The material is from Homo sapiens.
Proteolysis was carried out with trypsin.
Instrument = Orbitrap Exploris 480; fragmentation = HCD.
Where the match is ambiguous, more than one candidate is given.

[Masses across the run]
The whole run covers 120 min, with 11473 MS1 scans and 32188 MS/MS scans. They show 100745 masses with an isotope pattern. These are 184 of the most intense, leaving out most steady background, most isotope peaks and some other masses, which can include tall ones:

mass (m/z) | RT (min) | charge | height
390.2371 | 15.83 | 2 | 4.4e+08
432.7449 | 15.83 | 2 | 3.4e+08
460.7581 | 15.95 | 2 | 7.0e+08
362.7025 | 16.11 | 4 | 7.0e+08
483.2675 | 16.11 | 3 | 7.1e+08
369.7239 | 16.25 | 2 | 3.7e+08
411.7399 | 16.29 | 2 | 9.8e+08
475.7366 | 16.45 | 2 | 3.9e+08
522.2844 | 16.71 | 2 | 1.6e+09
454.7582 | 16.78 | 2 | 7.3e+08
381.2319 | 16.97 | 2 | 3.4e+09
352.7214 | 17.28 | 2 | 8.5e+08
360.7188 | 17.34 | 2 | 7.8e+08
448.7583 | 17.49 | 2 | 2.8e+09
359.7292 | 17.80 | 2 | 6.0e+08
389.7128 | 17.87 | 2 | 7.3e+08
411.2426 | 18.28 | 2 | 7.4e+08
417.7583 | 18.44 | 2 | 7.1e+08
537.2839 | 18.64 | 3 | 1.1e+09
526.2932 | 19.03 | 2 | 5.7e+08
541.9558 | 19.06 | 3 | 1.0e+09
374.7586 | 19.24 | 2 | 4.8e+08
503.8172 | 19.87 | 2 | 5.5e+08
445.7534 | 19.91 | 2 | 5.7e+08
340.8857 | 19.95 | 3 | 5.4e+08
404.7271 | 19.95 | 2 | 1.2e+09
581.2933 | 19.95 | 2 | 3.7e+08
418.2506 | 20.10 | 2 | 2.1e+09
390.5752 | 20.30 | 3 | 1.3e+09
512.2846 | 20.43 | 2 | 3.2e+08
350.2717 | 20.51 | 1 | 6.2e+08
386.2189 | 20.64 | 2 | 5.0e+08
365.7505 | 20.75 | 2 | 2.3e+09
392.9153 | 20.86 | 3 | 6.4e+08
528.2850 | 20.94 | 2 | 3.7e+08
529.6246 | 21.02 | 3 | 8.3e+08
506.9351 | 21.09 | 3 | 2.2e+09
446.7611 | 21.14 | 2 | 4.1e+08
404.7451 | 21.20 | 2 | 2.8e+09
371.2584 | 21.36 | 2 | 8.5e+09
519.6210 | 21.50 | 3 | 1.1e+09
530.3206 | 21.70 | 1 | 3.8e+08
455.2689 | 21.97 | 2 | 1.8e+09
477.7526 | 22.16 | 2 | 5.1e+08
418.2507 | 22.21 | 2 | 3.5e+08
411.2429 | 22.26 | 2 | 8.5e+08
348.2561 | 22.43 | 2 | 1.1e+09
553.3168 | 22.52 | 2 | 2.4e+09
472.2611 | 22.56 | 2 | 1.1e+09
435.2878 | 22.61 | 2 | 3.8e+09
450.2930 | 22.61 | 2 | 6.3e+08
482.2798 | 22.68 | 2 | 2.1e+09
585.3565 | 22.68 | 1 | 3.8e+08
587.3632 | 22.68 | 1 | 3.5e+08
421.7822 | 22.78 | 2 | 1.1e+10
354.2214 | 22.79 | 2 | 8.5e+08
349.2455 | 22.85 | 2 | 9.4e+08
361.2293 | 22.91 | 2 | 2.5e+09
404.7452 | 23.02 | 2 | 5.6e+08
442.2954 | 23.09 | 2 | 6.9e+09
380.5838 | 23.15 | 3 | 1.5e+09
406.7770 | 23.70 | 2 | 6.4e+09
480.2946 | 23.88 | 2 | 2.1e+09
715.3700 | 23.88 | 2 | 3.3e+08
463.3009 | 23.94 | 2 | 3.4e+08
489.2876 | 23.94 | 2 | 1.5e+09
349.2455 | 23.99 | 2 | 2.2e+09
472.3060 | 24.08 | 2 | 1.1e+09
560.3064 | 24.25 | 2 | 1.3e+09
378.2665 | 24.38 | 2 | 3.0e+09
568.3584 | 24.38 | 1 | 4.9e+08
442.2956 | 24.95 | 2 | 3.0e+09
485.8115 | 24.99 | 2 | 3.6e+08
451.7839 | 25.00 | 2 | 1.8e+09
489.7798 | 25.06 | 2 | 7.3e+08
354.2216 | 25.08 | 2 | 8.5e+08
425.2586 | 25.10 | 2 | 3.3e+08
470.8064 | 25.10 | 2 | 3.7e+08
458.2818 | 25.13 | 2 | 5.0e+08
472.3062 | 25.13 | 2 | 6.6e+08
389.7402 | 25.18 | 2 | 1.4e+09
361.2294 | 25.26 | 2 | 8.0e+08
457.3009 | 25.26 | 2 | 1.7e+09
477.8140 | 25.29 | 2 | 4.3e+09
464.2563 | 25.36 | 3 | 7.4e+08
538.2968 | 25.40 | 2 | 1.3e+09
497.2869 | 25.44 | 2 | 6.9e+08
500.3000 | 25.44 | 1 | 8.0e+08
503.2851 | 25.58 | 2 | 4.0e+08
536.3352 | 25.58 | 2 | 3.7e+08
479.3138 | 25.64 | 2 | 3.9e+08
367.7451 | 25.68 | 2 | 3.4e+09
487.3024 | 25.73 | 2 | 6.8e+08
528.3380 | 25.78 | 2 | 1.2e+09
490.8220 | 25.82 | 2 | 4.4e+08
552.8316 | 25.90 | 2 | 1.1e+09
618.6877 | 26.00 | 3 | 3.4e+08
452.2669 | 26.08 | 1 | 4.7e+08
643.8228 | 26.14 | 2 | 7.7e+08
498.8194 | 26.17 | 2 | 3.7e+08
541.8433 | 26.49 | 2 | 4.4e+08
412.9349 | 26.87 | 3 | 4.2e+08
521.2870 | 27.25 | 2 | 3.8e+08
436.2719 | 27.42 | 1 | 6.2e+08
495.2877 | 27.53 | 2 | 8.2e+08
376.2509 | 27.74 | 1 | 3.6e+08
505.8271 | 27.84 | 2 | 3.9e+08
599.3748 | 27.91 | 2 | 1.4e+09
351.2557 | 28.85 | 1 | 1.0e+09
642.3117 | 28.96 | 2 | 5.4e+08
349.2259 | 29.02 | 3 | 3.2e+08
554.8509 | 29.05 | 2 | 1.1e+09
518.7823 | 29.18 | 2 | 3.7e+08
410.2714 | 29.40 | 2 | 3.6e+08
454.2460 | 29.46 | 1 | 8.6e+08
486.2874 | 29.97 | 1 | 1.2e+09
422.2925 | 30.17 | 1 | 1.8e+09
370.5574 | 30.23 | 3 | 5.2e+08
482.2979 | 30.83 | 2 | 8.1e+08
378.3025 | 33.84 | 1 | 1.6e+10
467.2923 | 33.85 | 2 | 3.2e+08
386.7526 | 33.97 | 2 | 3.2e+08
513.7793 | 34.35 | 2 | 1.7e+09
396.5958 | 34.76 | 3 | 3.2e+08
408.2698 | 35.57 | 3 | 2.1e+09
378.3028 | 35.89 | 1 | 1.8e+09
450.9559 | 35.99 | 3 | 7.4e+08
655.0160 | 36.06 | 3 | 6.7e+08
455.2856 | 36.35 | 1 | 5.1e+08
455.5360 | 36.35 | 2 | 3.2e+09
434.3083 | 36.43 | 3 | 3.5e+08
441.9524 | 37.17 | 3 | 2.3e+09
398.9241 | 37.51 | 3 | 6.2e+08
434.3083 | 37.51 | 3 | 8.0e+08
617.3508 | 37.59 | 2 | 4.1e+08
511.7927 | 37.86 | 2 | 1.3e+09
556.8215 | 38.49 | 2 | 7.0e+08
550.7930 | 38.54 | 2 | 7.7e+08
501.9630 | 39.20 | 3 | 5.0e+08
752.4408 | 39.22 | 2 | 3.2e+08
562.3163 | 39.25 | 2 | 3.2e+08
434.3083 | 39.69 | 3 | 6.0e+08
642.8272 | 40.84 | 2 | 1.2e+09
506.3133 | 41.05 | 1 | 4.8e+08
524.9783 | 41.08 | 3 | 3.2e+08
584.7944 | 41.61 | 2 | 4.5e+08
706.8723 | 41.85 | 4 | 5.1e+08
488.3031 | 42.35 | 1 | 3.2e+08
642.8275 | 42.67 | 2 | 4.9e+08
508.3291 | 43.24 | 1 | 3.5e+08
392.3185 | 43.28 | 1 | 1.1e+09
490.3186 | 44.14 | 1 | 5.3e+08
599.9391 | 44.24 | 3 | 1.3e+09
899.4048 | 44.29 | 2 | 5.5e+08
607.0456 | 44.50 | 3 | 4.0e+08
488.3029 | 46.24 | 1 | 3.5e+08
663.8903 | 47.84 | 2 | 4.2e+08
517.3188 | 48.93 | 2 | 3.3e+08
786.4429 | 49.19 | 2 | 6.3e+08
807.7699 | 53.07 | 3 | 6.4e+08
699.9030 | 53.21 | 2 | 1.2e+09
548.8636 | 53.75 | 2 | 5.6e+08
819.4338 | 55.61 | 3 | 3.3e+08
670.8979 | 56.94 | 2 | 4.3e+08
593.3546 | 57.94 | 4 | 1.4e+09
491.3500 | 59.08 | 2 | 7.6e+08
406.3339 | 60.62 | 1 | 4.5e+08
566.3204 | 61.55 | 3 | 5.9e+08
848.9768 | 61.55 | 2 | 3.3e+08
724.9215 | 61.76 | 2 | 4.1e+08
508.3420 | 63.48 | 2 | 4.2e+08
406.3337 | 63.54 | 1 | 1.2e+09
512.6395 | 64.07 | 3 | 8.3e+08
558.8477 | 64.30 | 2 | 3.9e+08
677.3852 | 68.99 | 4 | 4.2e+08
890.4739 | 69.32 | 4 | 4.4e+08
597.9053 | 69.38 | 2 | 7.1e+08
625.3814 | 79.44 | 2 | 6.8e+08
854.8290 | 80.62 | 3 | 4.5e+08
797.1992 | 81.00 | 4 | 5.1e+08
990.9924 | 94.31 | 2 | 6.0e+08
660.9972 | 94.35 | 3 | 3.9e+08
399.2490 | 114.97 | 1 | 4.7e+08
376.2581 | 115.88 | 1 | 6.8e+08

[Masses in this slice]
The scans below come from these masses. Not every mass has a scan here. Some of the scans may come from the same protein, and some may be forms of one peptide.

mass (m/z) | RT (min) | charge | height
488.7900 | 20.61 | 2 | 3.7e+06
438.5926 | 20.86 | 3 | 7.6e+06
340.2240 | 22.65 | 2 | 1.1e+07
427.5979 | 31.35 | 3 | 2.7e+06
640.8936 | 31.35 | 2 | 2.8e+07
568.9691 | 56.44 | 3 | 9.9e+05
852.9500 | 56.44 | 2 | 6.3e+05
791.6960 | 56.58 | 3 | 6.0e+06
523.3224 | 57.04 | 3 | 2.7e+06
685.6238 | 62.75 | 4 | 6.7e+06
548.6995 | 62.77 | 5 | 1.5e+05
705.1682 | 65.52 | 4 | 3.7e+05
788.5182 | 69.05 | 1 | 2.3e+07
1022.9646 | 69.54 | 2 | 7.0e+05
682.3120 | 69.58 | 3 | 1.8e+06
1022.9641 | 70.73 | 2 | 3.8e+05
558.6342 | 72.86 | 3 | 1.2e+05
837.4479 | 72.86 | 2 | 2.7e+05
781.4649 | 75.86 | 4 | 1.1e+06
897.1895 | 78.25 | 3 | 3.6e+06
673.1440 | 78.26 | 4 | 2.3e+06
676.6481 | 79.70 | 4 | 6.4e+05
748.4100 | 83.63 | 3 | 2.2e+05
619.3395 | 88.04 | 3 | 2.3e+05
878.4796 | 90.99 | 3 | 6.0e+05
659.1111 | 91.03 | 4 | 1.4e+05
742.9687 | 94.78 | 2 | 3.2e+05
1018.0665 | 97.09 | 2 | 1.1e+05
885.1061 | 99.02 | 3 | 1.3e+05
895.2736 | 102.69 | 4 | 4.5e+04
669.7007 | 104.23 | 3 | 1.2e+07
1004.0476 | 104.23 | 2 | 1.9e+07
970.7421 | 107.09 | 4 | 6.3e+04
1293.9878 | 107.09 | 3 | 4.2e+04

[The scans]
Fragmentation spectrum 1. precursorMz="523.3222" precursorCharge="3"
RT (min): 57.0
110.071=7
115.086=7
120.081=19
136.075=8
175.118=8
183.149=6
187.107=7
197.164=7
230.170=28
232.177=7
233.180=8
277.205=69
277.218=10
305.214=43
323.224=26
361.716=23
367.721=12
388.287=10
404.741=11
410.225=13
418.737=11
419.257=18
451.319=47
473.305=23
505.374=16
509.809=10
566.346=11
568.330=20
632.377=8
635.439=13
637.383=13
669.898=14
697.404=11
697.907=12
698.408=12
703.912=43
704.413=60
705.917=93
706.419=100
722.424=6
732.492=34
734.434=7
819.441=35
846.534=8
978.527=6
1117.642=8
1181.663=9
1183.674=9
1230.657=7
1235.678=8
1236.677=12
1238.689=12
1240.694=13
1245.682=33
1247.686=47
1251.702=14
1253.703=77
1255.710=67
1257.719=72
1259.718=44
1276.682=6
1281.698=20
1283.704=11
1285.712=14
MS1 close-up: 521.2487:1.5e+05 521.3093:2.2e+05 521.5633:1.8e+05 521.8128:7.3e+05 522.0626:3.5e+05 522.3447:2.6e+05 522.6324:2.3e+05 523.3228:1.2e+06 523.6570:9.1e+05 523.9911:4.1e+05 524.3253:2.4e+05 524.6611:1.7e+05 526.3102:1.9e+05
Explained peaks:
451.319 y1
635.439 y3
732.492 y4
846.534 y5
419.257 b1
722.424 b3
361.716 b3 2+
418.737 b4 2+
1117.642 b7
704.413 b3-H2O
819.441 b4-NH3
410.225 b4-NH3 2+
120.081 immonium F
305.214 tag ion
Top hit: [+304.2071]-NFRNPLAK[+304.2071] (0.98)

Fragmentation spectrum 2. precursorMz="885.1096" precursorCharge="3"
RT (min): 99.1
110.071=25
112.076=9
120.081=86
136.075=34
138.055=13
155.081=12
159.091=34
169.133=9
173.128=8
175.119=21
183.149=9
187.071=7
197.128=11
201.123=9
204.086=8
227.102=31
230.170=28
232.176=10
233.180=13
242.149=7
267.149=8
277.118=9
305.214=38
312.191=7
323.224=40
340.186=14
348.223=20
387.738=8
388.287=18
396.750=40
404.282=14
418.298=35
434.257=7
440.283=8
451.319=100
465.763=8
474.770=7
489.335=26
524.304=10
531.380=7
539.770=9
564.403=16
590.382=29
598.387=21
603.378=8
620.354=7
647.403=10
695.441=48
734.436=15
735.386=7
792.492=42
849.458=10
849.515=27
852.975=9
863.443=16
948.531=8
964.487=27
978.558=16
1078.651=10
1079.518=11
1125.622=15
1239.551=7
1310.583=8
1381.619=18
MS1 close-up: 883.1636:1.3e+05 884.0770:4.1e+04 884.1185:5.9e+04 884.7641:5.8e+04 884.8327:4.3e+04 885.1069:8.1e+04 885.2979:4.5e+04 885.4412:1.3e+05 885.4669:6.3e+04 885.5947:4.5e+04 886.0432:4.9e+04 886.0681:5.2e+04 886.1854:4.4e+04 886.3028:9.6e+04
Explained peaks:
451.319 y1
598.387 y2
695.441 y3
348.223 y3 2+
792.492 y4
396.750 y4 2+
849.515 y5
978.558 y6
1125.622 y7
418.298 b1
489.335 b2
590.382 b3
647.403 b4
734.436 b5
849.458 b6
964.487 b7
1079.518 b8
1239.551 b9
1310.583 b10
1381.619 b11
155.081 internal-GP
187.071 internal-EG
277.118 internal-FE
120.081 immonium F
305.214 tag ion
Top hit: [+304.2071]-LATGSDDN[+0.9840]C[+57.0215]AAFFEGPPFK[+304.2071] (0.99)

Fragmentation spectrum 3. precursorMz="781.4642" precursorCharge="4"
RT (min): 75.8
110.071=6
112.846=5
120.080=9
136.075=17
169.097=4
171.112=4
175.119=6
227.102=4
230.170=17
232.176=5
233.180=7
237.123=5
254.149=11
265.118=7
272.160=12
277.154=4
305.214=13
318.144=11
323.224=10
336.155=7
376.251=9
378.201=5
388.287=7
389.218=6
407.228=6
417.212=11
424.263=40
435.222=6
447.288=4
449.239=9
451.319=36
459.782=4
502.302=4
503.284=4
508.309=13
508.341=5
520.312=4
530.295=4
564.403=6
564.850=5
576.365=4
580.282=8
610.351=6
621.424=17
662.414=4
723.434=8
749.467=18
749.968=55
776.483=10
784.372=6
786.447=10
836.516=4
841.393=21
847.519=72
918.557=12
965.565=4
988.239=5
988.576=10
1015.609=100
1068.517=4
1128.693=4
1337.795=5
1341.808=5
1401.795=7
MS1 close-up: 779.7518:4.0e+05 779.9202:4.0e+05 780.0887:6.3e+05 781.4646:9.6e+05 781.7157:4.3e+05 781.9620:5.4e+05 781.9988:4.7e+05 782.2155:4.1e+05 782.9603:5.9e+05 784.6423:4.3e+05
Explained peaks:
451.319 y1
776.483 y8 2+
376.251 b1
447.288 b2
610.351 b3
723.434 b4
786.447 b9 2+
662.414 y6-H2O 2+
136.075 immonium Y
305.214 tag ion
Top hit: [+304.2071]-AAYLQ[+0.9840]ETGK[+304.2071]PLDETLK[+304.2071]K[+304.2071] (0.65)

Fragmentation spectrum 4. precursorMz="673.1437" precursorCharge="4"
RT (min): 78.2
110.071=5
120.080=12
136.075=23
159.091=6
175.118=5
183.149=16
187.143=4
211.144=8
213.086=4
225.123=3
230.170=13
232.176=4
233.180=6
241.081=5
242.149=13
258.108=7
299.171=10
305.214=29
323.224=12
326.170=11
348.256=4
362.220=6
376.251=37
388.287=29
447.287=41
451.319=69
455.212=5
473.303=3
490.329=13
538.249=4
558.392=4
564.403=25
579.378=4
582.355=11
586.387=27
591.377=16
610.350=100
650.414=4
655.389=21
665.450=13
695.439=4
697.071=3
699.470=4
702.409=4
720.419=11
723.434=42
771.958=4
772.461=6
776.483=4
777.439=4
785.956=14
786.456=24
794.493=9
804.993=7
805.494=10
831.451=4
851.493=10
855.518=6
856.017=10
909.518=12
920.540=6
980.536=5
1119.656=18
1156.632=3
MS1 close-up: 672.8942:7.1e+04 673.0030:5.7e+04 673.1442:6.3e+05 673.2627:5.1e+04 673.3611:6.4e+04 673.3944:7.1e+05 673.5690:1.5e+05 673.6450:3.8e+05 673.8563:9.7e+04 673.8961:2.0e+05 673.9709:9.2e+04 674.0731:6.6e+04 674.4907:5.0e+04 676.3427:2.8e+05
Explained peaks:
451.319 y1
564.403 y2
665.450 y3
794.493 y4
909.518 y5
1119.656 y7
776.483 y8 2+
804.993 y9 2+
855.518 y10 2+
376.251 b1
447.287 b2
610.350 b3
723.434 b4
851.493 b5
980.536 b6
785.956 b9 2+
777.439 b9-NH3 2+
348.256 a1
582.355 a3
695.439 a4
183.149 internal-PL-CO
211.144 internal-PL
242.149 internal-LQ
258.108 internal-QE
326.170 internal-PLD
455.212 internal-PLDE
490.329 internal-GK[+304.2071]
591.377 internal-TGK[+304.2071]
720.419 internal-ETGK[+304.2071]
136.075 immonium Y
305.214 tag ion
786.456 b9 2+ isotope
805.494 y9 2+ isotope
856.017 y10 2+ isotope
Top hit: [+304.2071]-AAYLQETGK[+304.2071]PLDETLK[+304.2071] (0.99)

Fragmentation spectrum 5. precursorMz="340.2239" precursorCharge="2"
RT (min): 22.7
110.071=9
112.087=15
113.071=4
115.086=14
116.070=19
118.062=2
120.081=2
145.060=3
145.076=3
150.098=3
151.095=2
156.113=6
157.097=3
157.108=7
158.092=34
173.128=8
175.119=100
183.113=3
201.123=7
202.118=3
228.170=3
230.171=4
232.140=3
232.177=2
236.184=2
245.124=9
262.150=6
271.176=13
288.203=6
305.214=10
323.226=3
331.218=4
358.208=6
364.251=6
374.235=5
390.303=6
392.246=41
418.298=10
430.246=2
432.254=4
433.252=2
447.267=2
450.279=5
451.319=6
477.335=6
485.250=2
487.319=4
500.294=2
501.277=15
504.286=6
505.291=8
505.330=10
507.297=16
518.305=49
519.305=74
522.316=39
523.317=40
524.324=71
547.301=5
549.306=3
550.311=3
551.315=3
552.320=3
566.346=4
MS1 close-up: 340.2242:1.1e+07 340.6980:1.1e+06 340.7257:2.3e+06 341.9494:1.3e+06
Explained peaks: none made
Top hit: unknown

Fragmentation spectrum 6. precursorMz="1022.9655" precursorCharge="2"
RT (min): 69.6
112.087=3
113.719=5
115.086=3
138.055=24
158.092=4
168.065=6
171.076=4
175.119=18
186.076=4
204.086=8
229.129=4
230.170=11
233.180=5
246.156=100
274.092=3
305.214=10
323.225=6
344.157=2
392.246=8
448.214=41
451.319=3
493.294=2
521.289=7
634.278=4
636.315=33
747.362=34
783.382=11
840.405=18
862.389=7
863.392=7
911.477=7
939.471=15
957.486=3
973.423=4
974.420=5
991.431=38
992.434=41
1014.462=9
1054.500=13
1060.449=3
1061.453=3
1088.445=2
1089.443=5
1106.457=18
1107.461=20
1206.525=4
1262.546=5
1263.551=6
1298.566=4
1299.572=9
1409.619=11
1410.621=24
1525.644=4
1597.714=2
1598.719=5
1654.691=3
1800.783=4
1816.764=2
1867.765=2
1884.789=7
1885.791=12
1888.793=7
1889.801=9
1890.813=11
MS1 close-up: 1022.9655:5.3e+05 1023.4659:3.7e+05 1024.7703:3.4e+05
Explained peaks:
175.119 y1
246.156 y2
448.214 y4
634.278 y6
747.362 y7
862.389 y8
991.431 y9
1106.457 y10
1262.546 y12
1409.619 y13
392.246 b1
521.289 b2
636.315 b3
783.382 b4
840.405 b5
939.471 b6
1054.500 b7
1298.566 b9
1597.714 b12
158.092 y1-NH3
229.129 y2-NH3
344.157 y3-NH3
973.423 y9-H2O
1088.445 y10-H2O
493.294 a2
911.477 a6
112.087 immonium R-NH3
305.214 tag ion
863.392 y8 isotope
974.420 y9-H2O isotope
992.434 y9 isotope
1107.461 y10 isotope
1263.551 y12 isotope
1598.719 b12 isotope
Top hit: [+304.2071]-SEDFGVN[+0.9840]EDLADSDAR (0.99)

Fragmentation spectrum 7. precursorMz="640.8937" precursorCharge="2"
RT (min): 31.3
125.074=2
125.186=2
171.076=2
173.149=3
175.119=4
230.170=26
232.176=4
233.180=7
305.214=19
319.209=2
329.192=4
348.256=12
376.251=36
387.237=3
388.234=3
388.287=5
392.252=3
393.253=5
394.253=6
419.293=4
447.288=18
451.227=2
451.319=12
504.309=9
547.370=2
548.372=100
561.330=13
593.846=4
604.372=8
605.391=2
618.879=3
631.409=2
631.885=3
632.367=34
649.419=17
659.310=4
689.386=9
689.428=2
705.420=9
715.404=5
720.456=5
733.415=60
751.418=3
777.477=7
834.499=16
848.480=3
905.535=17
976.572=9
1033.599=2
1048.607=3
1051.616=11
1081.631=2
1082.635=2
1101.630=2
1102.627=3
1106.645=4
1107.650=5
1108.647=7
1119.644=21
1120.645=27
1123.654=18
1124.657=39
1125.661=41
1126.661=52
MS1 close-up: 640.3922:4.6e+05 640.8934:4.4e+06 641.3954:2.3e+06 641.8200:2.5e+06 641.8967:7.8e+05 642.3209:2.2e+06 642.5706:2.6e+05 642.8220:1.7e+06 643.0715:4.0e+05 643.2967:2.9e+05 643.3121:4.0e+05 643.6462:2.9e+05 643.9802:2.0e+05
Explained peaks:
451.319 y1
548.372 y2
649.419 y3
720.456 y4
777.477 y5
834.499 y6
905.535 y7
376.251 b1
447.288 b2
504.309 b3
561.330 b4
632.367 b5
733.415 b6
631.409 y3-H2O
715.404 b6-H2O
348.256 a1
419.293 a2
604.372 a5
705.420 a6
631.885 precursor-H2O 2+
305.214 tag ion
Top hit: [+304.2071]-AAGGATPK[+304.2071] (0.99)

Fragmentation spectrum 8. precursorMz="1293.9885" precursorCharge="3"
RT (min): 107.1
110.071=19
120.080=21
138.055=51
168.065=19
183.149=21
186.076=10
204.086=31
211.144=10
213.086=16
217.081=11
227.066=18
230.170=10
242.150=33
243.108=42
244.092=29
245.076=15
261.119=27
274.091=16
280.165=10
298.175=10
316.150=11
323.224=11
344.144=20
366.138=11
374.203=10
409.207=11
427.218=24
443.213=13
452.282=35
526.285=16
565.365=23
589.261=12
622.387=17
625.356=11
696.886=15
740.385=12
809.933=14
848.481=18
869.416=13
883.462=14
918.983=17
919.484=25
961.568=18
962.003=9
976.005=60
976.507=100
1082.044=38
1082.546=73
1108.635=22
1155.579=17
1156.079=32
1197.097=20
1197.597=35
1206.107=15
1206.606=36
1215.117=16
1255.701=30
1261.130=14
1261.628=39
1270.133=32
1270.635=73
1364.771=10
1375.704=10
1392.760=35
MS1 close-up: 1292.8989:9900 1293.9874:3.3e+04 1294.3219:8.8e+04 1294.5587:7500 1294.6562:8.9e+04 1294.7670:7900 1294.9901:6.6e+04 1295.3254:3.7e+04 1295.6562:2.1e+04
Explained peaks:
261.119 y2
374.203 y3
452.282 b1
565.365 b2
622.387 b3
848.481 b5
961.568 b6
1108.635 b7
1255.701 b8
1392.760 b9
696.886 b9 2+
809.933 b11 2+
883.462 b12 2+
918.983 b13 2+
976.005 b14 2+
1082.044 b16 2+
1155.579 b17 2+
1206.107 b18 2+
1270.133 b19 2+
243.108 y2-H2O
244.092 y2-NH3
1197.097 b18-H2O 2+
1197.597 b18-NH3 2+
1261.130 b19-H2O 2+
1261.628 b19-NH3 2+
1364.771 a9
183.149 internal-PI-CO
211.144 internal-PI
213.086 internal-PD
217.081 internal-SE
227.066 internal-DE-H2O
242.150 internal-IQ
245.076 internal-DE
280.165 internal-PIS-H2O
298.175 internal-PIS
316.150 internal-SEV
344.144 internal-VDE
427.218 internal-PISE
443.213 internal-EVVD
526.285 internal-PISEV
589.261 internal-PDFTQ
625.356 internal-PISEVV
110.071 immonium H
120.080 immonium F
919.484 b13 2+ isotope
976.507 b14 2+ isotope
1082.546 b16 2+ isotope
1156.079 b17 2+ isotope
1206.606 b18 2+ isotope
1270.635 b19 2+ isotope
Top hit: [+304.2071]-FLGPEIFFHPEFANPDFTQPISEVVDEVIQN (0.99)

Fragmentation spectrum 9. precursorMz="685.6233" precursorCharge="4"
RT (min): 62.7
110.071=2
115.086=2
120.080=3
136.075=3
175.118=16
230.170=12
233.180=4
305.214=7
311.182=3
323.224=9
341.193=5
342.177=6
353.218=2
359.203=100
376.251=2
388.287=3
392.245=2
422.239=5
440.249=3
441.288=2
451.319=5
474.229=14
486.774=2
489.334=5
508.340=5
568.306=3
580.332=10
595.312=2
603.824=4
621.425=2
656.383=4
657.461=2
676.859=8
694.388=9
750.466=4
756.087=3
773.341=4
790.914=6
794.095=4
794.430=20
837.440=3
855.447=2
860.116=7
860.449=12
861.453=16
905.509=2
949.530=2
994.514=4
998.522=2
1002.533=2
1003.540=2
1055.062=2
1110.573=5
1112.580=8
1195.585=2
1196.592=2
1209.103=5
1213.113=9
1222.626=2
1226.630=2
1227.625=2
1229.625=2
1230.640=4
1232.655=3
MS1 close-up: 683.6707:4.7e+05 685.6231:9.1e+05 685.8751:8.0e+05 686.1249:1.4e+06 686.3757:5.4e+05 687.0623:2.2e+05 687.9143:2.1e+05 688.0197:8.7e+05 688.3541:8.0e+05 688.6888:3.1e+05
Explained peaks:
175.118 y1
359.203 y3
474.229 y4
773.341 y7
676.859 y9 2+
790.914 y11 2+
392.245 b1
441.288 b3 2+
580.332 b5 2+
694.388 b7 2+
656.383 b9 3+
756.087 b12 3+
794.430 b13 3+
341.193 y3-H2O
342.177 y3-NH3
120.080 immonium F
136.075 immonium Y
305.214 tag ion
Top hit: [+304.2071]-SGK[+304.2071]YDLDFK[+304.2071]SPDDPSR (0.99)

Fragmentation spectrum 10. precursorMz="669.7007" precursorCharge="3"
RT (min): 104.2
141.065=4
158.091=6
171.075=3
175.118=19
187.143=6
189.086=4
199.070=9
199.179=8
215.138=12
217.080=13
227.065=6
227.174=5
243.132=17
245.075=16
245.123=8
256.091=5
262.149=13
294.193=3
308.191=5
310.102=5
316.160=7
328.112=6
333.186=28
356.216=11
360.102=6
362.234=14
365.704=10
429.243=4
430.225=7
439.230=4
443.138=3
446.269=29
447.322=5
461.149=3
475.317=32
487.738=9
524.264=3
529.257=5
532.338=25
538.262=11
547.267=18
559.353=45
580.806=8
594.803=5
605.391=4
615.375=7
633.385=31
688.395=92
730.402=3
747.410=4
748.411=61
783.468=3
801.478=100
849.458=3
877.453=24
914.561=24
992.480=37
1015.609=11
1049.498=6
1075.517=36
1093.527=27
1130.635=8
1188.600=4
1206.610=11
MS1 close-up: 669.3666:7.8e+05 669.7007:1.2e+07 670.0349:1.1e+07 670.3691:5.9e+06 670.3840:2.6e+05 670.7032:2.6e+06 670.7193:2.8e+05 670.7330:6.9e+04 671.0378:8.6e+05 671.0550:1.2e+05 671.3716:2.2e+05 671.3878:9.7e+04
Explained peaks:
175.118 y1
262.149 y2
333.186 y3
446.269 y4
559.353 y5
688.395 y6
801.478 y7
914.561 y8
1015.609 y9
1130.635 y10
362.234 b1
475.317 b2
532.338 b3
633.385 b4
748.411 b5
877.453 b6
992.480 b7
1093.527 b8
1206.610 b9
158.091 y1-NH3
245.123 y2-NH3
316.160 y3-NH3
429.243 y4-NH3
783.468 y7-H2O
615.375 b4-H2O
730.402 b5-H2O
1075.517 b8-H2O
1188.600 b9-H2O
447.322 a2
605.391 a4
849.458 a6
187.143 internal-TL-CO
189.086 internal-TD-CO
199.070 internal-TD-H2O
199.179 internal-LI-CO
215.138 internal-TL
217.080 internal-TD
227.065 internal-DE-H2O
227.174 internal-LI
243.132 internal-IE
245.075 internal-DE
356.216 internal-LIE
360.102 internal-DED
461.149 internal-TDED
Top hit: [+304.2071]-GLGTDEDTLIEILASR (0.99)

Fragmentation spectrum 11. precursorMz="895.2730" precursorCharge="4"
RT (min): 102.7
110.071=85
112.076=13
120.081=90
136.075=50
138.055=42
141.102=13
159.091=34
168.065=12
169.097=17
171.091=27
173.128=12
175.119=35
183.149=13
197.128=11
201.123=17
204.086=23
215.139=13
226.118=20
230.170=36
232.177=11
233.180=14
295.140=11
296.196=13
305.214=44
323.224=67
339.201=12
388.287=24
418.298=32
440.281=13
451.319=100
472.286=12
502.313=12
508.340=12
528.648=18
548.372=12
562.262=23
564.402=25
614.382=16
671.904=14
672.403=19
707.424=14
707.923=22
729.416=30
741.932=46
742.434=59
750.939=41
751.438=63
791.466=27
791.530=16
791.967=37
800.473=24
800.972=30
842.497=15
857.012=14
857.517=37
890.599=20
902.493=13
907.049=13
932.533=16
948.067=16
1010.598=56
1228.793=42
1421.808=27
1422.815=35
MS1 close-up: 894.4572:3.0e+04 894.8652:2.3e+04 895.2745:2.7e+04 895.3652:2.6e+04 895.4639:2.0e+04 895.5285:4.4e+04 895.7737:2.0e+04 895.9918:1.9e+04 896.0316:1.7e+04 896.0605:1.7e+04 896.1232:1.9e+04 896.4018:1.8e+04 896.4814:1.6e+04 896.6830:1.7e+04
Explained peaks: none made
Top hit: no confident match

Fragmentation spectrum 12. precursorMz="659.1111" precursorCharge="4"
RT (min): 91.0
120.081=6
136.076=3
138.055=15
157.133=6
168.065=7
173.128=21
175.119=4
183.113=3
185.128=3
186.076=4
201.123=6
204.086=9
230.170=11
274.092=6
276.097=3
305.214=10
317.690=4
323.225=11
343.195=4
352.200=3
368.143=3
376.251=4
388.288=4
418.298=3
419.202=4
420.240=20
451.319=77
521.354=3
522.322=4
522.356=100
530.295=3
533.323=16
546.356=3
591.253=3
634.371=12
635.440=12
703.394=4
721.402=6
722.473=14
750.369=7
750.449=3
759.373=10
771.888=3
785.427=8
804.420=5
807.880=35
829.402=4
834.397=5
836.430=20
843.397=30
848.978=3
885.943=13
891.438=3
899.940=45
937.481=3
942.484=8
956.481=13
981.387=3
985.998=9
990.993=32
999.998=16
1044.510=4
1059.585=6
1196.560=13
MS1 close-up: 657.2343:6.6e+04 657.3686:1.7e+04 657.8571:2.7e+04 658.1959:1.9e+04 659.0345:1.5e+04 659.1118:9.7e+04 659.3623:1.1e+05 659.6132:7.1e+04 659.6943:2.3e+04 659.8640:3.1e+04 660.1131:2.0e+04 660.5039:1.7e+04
Explained peaks:
451.319 y1
522.356 y2
635.440 y3
722.473 y4
848.978 y13 2+
420.240 b1
533.323 b2
634.371 b3
721.402 b4
836.430 b5
937.481 b6
1196.560 b9
750.369 b11 2+
807.880 b12 2+
843.397 b13 2+
899.940 b14 2+
956.481 b15 2+
999.998 b16 2+
703.394 b4-H2O
834.397 b13-H2O 2+
990.993 b16-H2O 2+
157.133 internal-AL-CO
173.128 internal-LS-CO
183.113 internal-LS-H2O
185.128 internal-AL
201.123 internal-LS
419.202 internal-DFR
120.081 immonium F
305.214 tag ion
Top hit: [+304.2071]-DITSDTSGDFRN[+0.9840]ALLSLAK[+304.2071] (0.98)

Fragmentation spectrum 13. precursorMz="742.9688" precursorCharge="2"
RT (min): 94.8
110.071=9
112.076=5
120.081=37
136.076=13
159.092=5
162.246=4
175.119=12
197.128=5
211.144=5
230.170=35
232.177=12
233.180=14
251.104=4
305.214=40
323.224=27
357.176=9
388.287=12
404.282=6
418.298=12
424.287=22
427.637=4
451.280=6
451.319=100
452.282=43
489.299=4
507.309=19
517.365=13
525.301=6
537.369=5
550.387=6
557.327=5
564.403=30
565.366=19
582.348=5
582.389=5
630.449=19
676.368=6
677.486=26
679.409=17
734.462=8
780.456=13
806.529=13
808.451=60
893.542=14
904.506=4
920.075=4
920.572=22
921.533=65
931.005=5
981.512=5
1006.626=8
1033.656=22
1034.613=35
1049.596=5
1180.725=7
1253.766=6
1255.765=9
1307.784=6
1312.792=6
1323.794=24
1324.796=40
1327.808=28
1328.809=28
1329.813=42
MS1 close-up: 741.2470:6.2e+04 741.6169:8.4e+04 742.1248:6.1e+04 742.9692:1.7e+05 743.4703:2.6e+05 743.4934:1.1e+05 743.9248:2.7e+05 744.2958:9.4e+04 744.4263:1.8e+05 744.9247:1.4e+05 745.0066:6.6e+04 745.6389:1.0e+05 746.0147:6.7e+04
Explained peaks:
451.319 y1
564.403 y2
677.486 y3
806.529 y4
920.572 y5
1033.656 y6
452.282 b1
565.366 b2
679.409 b3
808.451 b4
921.533 b5
1034.613 b6
904.506 b5-NH3
424.287 a1
537.369 a2
780.456 a4
893.542 a5
1006.626 a6
734.462 precursor-NH3 2+
357.176 internal-LNE
120.081 immonium F
305.214 tag ion
Top hit: [+304.2071]-FLNELIK[+304.2071] (0.50) or [+304.2071]-FLNELLK[+304.2071] (0.50)

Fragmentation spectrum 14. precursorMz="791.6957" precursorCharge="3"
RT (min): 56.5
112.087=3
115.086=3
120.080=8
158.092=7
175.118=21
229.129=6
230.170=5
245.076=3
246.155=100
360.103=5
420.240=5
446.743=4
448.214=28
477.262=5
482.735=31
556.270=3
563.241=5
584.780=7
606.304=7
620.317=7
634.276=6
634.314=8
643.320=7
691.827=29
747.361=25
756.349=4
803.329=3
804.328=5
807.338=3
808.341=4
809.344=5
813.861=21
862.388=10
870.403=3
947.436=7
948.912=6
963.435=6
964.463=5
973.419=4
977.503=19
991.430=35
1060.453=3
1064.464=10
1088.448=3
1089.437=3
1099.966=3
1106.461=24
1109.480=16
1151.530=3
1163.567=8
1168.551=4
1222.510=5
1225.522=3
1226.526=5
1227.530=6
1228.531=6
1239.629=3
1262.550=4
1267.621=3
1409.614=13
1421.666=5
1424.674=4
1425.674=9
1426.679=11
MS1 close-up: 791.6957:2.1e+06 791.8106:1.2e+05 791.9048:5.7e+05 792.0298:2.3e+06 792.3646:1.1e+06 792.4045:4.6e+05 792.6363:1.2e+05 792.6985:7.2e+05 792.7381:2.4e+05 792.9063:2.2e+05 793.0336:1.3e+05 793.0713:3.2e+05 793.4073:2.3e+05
Against scan 6, the neutral mass is about 328.15 Da heavier. Recurring here: that scan's y4, y6, y7, y8, y9, y10, y12 and y13. Moved by the same mass: scan 6's b3 to 964.463 (b6 here), b5 to 1168.551 (b8 here), b6 to 1267.621 (b9 here).
Explained peaks:
175.118 y1
246.155 y2
448.214 y4
563.241 y5
634.276 y6
747.361 y7
862.388 y8
991.430 y9
1106.461 y10
1262.550 y12
1409.614 y13
948.912 y17 2+
477.262 b2
964.463 b6
482.735 b6 2+
556.270 b7 2+
1168.551 b8
584.780 b8 2+
1267.621 b9
634.314 b9 2+
691.827 b10 2+
756.349 b11 2+
813.861 b12 2+
870.403 b13 2+
963.435 b15 2+
1064.464 b17 2+
158.092 y1-NH3
229.129 y2-NH3
973.419 y9-H2O
1088.448 y10-H2O
1089.437 y10-NH3
947.436 b6-NH3
1151.530 b8-NH3
1239.629 a9
245.076 internal-ED
360.103 internal-N[+0.9840]ED
112.087 immonium R-NH3
120.080 immonium F
Top hit: [+304.2071]-GDRSEDFGVN[+0.9840]EDLADSDAR (0.99)

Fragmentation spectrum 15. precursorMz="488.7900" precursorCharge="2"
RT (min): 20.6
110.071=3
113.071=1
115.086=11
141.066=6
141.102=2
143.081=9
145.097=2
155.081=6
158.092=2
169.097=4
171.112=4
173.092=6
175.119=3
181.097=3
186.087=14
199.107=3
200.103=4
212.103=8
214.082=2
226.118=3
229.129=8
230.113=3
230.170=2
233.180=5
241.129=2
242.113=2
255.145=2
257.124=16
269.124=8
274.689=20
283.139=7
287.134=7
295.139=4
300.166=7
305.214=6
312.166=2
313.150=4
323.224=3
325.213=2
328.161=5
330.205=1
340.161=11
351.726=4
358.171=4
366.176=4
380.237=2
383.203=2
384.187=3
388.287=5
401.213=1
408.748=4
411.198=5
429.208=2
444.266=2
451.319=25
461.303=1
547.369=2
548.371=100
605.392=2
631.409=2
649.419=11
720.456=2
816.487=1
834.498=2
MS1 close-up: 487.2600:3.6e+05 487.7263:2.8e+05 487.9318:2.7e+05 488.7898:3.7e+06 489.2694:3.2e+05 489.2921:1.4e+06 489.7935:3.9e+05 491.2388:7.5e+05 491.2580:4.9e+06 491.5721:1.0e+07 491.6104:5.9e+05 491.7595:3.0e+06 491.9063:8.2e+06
Against scan 7, the neutral mass is about 304.21 Da lighter. Shared peaks include scan 7's y1, y2, y3, y4 and y6. Shifted by that mass: that scan's b2 to 143.081, b3 to 200.103, b4 to 257.124, b5 to 328.161, b6 to 429.208.
Explained peaks:
451.319 y1
548.371 y2
649.419 y3
720.456 y4
834.498 y6
143.081 b2
200.103 b3
257.124 b4
328.161 b5
429.208 b6
631.409 y3-H2O
351.726 y4-H2O 2+
380.237 y5-H2O 2+
816.487 y6-H2O
408.748 y6-H2O 2+
444.266 y7-H2O 2+
411.198 b6-H2O
115.086 a2
229.129 a4
300.166 a5
401.213 a6
145.097 internal-AT-CO
155.081 internal-AT-H2O
171.112 internal-TP-CO
173.092 internal-AT
181.097 internal-TP-H2O
186.087 internal-AGG
199.107 internal-TP
212.103 internal-GAT-H2O
230.113 internal-GAT
287.134 internal-GGAT
305.214 tag ion
Top hit: AAGGATPK[+304.2071] (0.99)

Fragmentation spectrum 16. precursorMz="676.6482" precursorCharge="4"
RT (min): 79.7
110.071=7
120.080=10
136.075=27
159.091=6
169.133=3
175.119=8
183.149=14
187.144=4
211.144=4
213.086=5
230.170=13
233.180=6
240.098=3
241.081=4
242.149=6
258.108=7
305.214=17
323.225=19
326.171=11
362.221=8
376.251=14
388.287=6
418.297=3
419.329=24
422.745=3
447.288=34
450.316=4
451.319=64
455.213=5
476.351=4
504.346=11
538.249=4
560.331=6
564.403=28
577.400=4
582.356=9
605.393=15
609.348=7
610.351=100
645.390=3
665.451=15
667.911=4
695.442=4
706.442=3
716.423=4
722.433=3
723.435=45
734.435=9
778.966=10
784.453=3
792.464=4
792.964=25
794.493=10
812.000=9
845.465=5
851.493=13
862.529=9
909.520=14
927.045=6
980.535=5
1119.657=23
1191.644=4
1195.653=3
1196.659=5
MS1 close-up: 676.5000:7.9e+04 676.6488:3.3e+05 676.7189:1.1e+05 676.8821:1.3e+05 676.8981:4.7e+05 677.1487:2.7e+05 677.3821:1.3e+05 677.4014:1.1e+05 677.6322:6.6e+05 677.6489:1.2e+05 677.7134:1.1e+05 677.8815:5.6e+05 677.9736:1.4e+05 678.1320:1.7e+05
Explained peaks: none made
Top hit: no peptide assigned

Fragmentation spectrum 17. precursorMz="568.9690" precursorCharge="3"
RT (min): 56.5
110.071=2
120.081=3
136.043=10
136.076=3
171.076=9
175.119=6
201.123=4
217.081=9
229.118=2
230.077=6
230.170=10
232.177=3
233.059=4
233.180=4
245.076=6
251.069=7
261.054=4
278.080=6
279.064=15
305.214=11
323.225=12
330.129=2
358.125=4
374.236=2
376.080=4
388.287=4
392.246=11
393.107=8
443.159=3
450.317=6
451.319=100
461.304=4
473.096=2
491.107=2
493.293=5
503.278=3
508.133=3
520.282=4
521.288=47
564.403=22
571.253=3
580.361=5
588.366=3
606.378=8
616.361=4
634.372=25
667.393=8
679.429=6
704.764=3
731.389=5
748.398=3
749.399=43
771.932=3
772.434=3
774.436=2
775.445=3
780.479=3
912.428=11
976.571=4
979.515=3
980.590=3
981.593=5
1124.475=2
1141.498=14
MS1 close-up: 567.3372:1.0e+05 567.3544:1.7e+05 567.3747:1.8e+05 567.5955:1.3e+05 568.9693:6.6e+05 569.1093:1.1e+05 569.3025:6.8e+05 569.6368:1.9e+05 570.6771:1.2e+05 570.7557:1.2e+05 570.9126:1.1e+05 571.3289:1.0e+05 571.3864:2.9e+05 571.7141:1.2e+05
Explained peaks:
451.319 y1
564.403 y2
679.429 y3
392.246 b1
521.288 b2
634.372 b3
749.399 b4
912.428 b5
1141.498 b7
503.278 b2-H2O
616.361 b3-H2O
731.389 b4-H2O
1124.475 b7-NH3
493.293 a2
606.378 a3
201.123 internal-ID-CO
229.118 internal-ID
230.077 internal-ND
251.069 internal-DM[+31.9898]-CO
278.080 internal-M[+31.9898]N
279.064 internal-DM[+31.9898]
393.107 internal-DM[+31.9898]N
508.133 internal-DM[+31.9898]ND
305.214 tag ion
Top hit: [+304.2071]-SEIDM[+31.9898]NDIK[+304.2071] (0.90)

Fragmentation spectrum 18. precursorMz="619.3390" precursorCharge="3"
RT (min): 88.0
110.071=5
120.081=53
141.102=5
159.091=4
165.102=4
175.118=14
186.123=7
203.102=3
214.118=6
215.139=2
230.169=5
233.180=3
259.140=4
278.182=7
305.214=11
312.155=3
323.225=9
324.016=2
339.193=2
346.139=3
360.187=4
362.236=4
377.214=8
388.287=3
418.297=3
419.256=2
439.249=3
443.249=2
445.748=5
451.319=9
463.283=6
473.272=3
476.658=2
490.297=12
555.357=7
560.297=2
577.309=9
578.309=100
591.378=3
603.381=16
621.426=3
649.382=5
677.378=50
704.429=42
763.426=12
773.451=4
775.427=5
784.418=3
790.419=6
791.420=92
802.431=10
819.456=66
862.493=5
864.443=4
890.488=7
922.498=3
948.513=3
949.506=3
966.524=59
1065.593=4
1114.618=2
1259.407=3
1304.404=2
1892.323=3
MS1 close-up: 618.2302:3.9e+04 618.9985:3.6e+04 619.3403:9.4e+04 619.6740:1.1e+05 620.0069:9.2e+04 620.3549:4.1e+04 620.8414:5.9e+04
Explained peaks:
175.118 y1
377.214 y3
490.297 y4
603.381 y5
704.429 y6
819.456 y7
966.524 y8
1065.593 y9
362.236 b1
463.283 b2
578.309 b3
677.378 b4
791.420 b5
890.488 b6
259.140 y2-NH3
360.187 y3-NH3
473.272 y4-NH3
802.431 y7-NH3
948.513 y8-H2O
949.506 y8-NH3
560.297 b3-H2O
649.382 a4
763.426 a5
862.493 a6
186.123 internal-VN-CO
203.102 internal-TT
214.118 internal-VN
215.139 internal-TI
443.249 internal-N[+0.9840]TIL
120.081 immonium F
305.214 tag ion
Top hit: [+304.2071]-GTDVNVFN[+0.9840]TILTTR (0.99)

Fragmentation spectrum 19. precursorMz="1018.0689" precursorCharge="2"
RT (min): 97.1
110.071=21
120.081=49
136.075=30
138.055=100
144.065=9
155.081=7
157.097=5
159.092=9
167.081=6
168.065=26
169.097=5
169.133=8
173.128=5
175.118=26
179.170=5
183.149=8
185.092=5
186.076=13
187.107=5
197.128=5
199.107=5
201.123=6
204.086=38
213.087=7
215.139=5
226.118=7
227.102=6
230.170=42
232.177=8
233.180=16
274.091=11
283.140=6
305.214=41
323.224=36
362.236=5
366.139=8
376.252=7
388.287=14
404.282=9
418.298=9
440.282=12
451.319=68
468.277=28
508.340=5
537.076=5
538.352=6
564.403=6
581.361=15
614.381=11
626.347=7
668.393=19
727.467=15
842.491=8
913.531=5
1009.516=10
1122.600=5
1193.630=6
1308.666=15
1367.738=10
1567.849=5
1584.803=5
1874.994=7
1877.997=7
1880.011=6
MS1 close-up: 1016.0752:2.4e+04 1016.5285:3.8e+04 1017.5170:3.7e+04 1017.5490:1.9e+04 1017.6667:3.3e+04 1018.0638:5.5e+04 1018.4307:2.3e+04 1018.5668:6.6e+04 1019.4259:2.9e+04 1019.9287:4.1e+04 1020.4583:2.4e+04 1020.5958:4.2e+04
Explained peaks:
451.319 y1
614.381 y2
727.467 y3
842.491 y4
913.531 y5
1367.738 y9
1567.849 y11
468.277 b1
581.361 b2
668.393 b3
1009.516 b6
1122.600 b7
1193.630 b8
1308.666 b9
1584.803 b11
440.282 a1
136.075 immonium Y
305.214 tag ion
Top hit: [+304.2071]-YISPDQ[+0.9840]LADLYK[+304.2071] (0.85)

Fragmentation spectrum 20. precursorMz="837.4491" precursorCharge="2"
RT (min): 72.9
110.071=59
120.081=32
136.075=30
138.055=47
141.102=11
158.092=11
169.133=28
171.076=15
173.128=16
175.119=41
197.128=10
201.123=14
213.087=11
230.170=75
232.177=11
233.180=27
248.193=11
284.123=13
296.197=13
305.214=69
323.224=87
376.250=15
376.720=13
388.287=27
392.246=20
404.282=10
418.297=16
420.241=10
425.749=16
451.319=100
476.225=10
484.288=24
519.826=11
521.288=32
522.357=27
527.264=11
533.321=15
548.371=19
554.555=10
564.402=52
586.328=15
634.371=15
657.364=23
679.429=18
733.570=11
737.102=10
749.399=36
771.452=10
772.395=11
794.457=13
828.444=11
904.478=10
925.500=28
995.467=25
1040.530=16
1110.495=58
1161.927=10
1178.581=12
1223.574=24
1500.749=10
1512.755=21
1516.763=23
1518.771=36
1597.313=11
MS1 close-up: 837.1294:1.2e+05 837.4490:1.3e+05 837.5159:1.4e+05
Relative to scan 17, this peptide measures about 31.00 Da lighter. Shared peaks include scan 17's b1, b2, b3, b4, y1, y2 and y3. Moved by the same mass: that scan's b7 to 1110.495.
Explained peaks:
451.319 y1
564.402 y2
679.429 y3
794.457 y4
925.500 y5
1040.530 y6
392.246 b1
521.288 b2
634.371 b3
749.399 b4
995.467 b6
1110.495 b7
1223.574 b8
828.444 precursor-H2O 2+
305.214 tag ion
Top hit: [+304.2071]-SEIDMN[+0.9840]DIK[+304.2071] (0.99)

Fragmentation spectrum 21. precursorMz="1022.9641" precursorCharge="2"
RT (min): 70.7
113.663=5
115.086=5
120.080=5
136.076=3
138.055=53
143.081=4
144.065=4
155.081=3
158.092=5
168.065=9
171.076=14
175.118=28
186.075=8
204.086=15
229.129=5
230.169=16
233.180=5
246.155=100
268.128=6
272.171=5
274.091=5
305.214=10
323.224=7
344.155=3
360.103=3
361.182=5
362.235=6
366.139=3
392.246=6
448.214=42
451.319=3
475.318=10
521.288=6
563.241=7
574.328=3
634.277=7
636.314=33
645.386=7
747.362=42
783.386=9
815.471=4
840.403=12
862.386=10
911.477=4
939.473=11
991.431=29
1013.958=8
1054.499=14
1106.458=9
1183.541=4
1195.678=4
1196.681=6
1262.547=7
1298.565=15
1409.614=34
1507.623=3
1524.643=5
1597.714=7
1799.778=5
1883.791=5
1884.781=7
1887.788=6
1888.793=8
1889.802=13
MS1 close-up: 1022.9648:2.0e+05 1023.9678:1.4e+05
The same precursor as scan 6. Shared peaks include scan 6's y4, y6, y7, y8, y9, y10, y12 and y13.
Explained peaks:
175.118 y1
246.155 y2
361.182 y3
448.214 y4
563.241 y5
634.277 y6
747.362 y7
862.386 y8
991.431 y9
1106.458 y10
1262.547 y12
1409.614 y13
1524.643 y14
392.246 b1
521.288 b2
636.314 b3
783.386 b4
840.403 b5
939.473 b6
1054.499 b7
1183.541 b8
1298.565 b9
1597.714 b12
1799.778 b14
158.092 y1-NH3
229.129 y2-NH3
344.155 y3-NH3
1507.623 y14-NH3
911.477 a6
1013.958 precursor-H2O 2+
360.103 internal-N[+0.9840]ED
120.080 immonium F
305.214 tag ion
Top hit: [+304.2071]-SEDFGVN[+0.9840]EDLADSDAR (0.99)

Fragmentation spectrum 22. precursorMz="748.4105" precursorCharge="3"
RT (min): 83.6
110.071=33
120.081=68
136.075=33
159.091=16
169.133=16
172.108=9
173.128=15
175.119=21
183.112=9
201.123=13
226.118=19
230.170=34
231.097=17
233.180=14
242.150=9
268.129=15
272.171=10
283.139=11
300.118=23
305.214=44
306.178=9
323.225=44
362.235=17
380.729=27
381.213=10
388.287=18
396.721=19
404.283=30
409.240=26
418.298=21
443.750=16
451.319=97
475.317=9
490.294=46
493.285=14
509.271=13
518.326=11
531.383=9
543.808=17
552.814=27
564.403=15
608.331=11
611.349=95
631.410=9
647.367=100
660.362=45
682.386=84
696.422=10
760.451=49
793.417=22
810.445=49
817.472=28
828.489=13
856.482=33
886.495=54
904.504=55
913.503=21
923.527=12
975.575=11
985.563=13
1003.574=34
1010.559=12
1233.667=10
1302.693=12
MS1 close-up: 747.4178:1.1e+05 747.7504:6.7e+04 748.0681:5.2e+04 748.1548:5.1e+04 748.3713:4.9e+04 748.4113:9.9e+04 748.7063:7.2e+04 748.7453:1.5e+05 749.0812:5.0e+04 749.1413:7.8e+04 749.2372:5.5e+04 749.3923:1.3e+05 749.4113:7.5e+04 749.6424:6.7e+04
Explained peaks:
451.319 y1
611.349 y2
306.178 y2 2+
682.386 y3
810.445 y4
923.527 y5
1010.559 y6
404.283 b1
518.326 b2
647.367 b3
760.451 b4
817.472 b5
904.504 b6
1003.574 b7
1233.667 b9
793.417 y4-NH3
886.495 b6-H2O
985.563 b7-H2O
1302.693 b10-H2O
975.575 a7
173.128 internal-VT-CO
183.112 internal-VT-H2O
201.123 internal-VT
231.097 internal-TE
242.150 internal-LQ
305.214 tag ion
Top hit: [+304.2071]-VNQ[+0.9840]IGSVTESLQAC[+57.0215]K[+304.2071] (0.85) or [+304.2071]-VNQ[+0.9840]IGSVTESIQAC[+57.0215]K[+304.2071] (0.10)

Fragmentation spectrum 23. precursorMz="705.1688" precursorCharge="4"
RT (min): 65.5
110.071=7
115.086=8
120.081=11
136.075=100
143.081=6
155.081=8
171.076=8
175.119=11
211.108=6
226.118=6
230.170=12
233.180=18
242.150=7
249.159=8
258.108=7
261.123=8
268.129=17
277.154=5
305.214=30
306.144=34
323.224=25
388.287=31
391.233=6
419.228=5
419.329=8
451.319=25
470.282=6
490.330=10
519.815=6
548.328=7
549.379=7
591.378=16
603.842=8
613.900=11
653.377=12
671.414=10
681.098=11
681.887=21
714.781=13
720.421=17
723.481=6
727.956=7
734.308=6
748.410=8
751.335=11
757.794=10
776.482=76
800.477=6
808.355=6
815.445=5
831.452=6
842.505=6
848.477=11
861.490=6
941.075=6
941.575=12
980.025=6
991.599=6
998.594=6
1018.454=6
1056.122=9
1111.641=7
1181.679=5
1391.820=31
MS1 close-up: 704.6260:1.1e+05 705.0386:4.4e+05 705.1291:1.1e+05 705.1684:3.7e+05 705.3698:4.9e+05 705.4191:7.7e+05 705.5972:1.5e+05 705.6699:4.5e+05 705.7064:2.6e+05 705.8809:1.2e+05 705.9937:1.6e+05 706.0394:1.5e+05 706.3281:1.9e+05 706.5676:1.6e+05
Explained peaks:
451.319 y1
549.379 y4 2+
613.900 y5 2+
671.414 y6 2+
727.956 y7 2+
776.482 y8 2+
681.098 y10 3+
714.781 y11 3+
757.794 y12 3+
800.477 y13 3+
143.081 b2
306.144 b3
419.228 b4
115.086 a2
391.233 a4
591.378 internal-TGK[+304.2071]
720.421 internal-ETGK[+304.2071]
136.075 immonium Y
305.214 tag ion
Top hit: AAYLQETGK[+304.2071]PLDETLK[+304.2071]K[+304.2071] (0.99)

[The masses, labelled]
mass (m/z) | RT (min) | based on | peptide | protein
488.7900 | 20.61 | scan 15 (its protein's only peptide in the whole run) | AAGGATPK[+304.2071] | H1-2 (rests on one peptide)
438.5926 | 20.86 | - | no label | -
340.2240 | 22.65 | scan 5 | no label | -
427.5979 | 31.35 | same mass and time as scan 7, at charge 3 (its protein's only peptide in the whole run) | [+304.2071]-AAGGATPK[+304.2071] | H1-2 (rests on one peptide)
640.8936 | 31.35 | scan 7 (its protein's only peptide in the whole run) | [+304.2071]-AAGGATPK[+304.2071] | H1-2 (rests on one peptide)
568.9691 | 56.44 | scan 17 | [+304.2071]-SEIDM[+31.9898]NDIK[+304.2071] | ANXA1
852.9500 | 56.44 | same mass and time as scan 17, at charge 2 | [+304.2071]-SEIDM[+31.9898]NDIK[+304.2071] | ANXA1
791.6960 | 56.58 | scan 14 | [+304.2071]-GDRSEDFGVN[+0.9840]EDLADSDAR | ANXA1
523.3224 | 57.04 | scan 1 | [+304.2071]-NFRNPLAK[+304.2071] | ENO1
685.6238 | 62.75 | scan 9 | [+304.2071]-SGK[+304.2071]YDLDFK[+304.2071]SPDDPSR | ENO1
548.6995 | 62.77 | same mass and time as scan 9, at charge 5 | [+304.2071]-SGK[+304.2071]YDLDFK[+304.2071]SPDDPSR | ENO1
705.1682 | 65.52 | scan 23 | AAYLQETGK[+304.2071]PLDETLK[+304.2071]K[+304.2071] | ANXA1
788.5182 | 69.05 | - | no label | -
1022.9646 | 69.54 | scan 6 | [+304.2071]-SEDFGVN[+0.9840]EDLADSDAR | ANXA1
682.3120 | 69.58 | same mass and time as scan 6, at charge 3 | [+304.2071]-SEDFGVN[+0.9840]EDLADSDAR | ANXA1
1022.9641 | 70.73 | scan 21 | [+304.2071]-SEDFGVN[+0.9840]EDLADSDAR | ANXA1
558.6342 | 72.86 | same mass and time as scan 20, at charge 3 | [+304.2071]-SEIDMN[+0.9840]DIK[+304.2071] | ANXA1
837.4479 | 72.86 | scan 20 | [+304.2071]-SEIDMN[+0.9840]DIK[+304.2071] | ANXA1
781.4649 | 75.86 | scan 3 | [+304.2071]-AAYLQ[+0.9840]ETGK[+304.2071]PLDETLK[+304.2071]K[+304.2071] (uncertain) | ANXA1, if the peptide is right
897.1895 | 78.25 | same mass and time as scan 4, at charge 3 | [+304.2071]-AAYLQETGK[+304.2071]PLDETLK[+304.2071] | ANXA1
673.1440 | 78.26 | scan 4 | [+304.2071]-AAYLQETGK[+304.2071]PLDETLK[+304.2071] | ANXA1
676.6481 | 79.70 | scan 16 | no label | -
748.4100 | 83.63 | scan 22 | [+304.2071]-VNQ[+0.9840]IGSVTESLQAC[+57.0215]K[+304.2071] | ENO1 (or a close relative)
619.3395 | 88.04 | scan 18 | [+304.2071]-GTDVNVFN[+0.9840]TILTTR | ANXA1
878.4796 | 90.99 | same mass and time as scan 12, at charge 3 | [+304.2071]-DITSDTSGDFRN[+0.9840]ALLSLAK[+304.2071] | ANXA1
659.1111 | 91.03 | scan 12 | [+304.2071]-DITSDTSGDFRN[+0.9840]ALLSLAK[+304.2071] | ANXA1
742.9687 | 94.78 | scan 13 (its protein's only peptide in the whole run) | [+304.2071]-FLNELIK[+304.2071] (I or L uncertain) | UBE3C (or a close relative) (rests on one peptide)
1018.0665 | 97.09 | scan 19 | [+304.2071]-YISPDQ[+0.9840]LADLYK[+304.2071] | ENO1
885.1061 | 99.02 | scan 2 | [+304.2071]-LATGSDDN[+0.9840]C[+57.0215]AAFFEGPPFK[+304.2071] | WDR1
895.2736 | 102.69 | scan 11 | no label | -
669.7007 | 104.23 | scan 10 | [+304.2071]-GLGTDEDTLIEILASR | ANXA1
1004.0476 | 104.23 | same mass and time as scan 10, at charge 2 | [+304.2071]-GLGTDEDTLIEILASR | ANXA1
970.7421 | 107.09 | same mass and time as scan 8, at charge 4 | [+304.2071]-FLGPEIFFHPEFANPDFTQPISEVVDEVIQN | ACTR3
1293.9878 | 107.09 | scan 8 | [+304.2071]-FLGPEIFFHPEFANPDFTQPISEVVDEVIQN | ACTR3

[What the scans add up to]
- Scans 1, 9, 19 and 22: 4 peptides of Alpha-enolase (ENO1, P06733). These scans cover residues 254-281, 344-358 and 427-434 of its 434 residues. 1 of the peptides could also come from a close relative.
- Scans 4, 6, 10, 12, 14, 17, 18, 20, 21 and 23: 8 peptides of Annexin A1 (ANXA1, P04083). These scans cover residues 82-98, 129-144, 167-204, 215-228 and 304-312 of its 346 residues. Scan 3 may belong here too.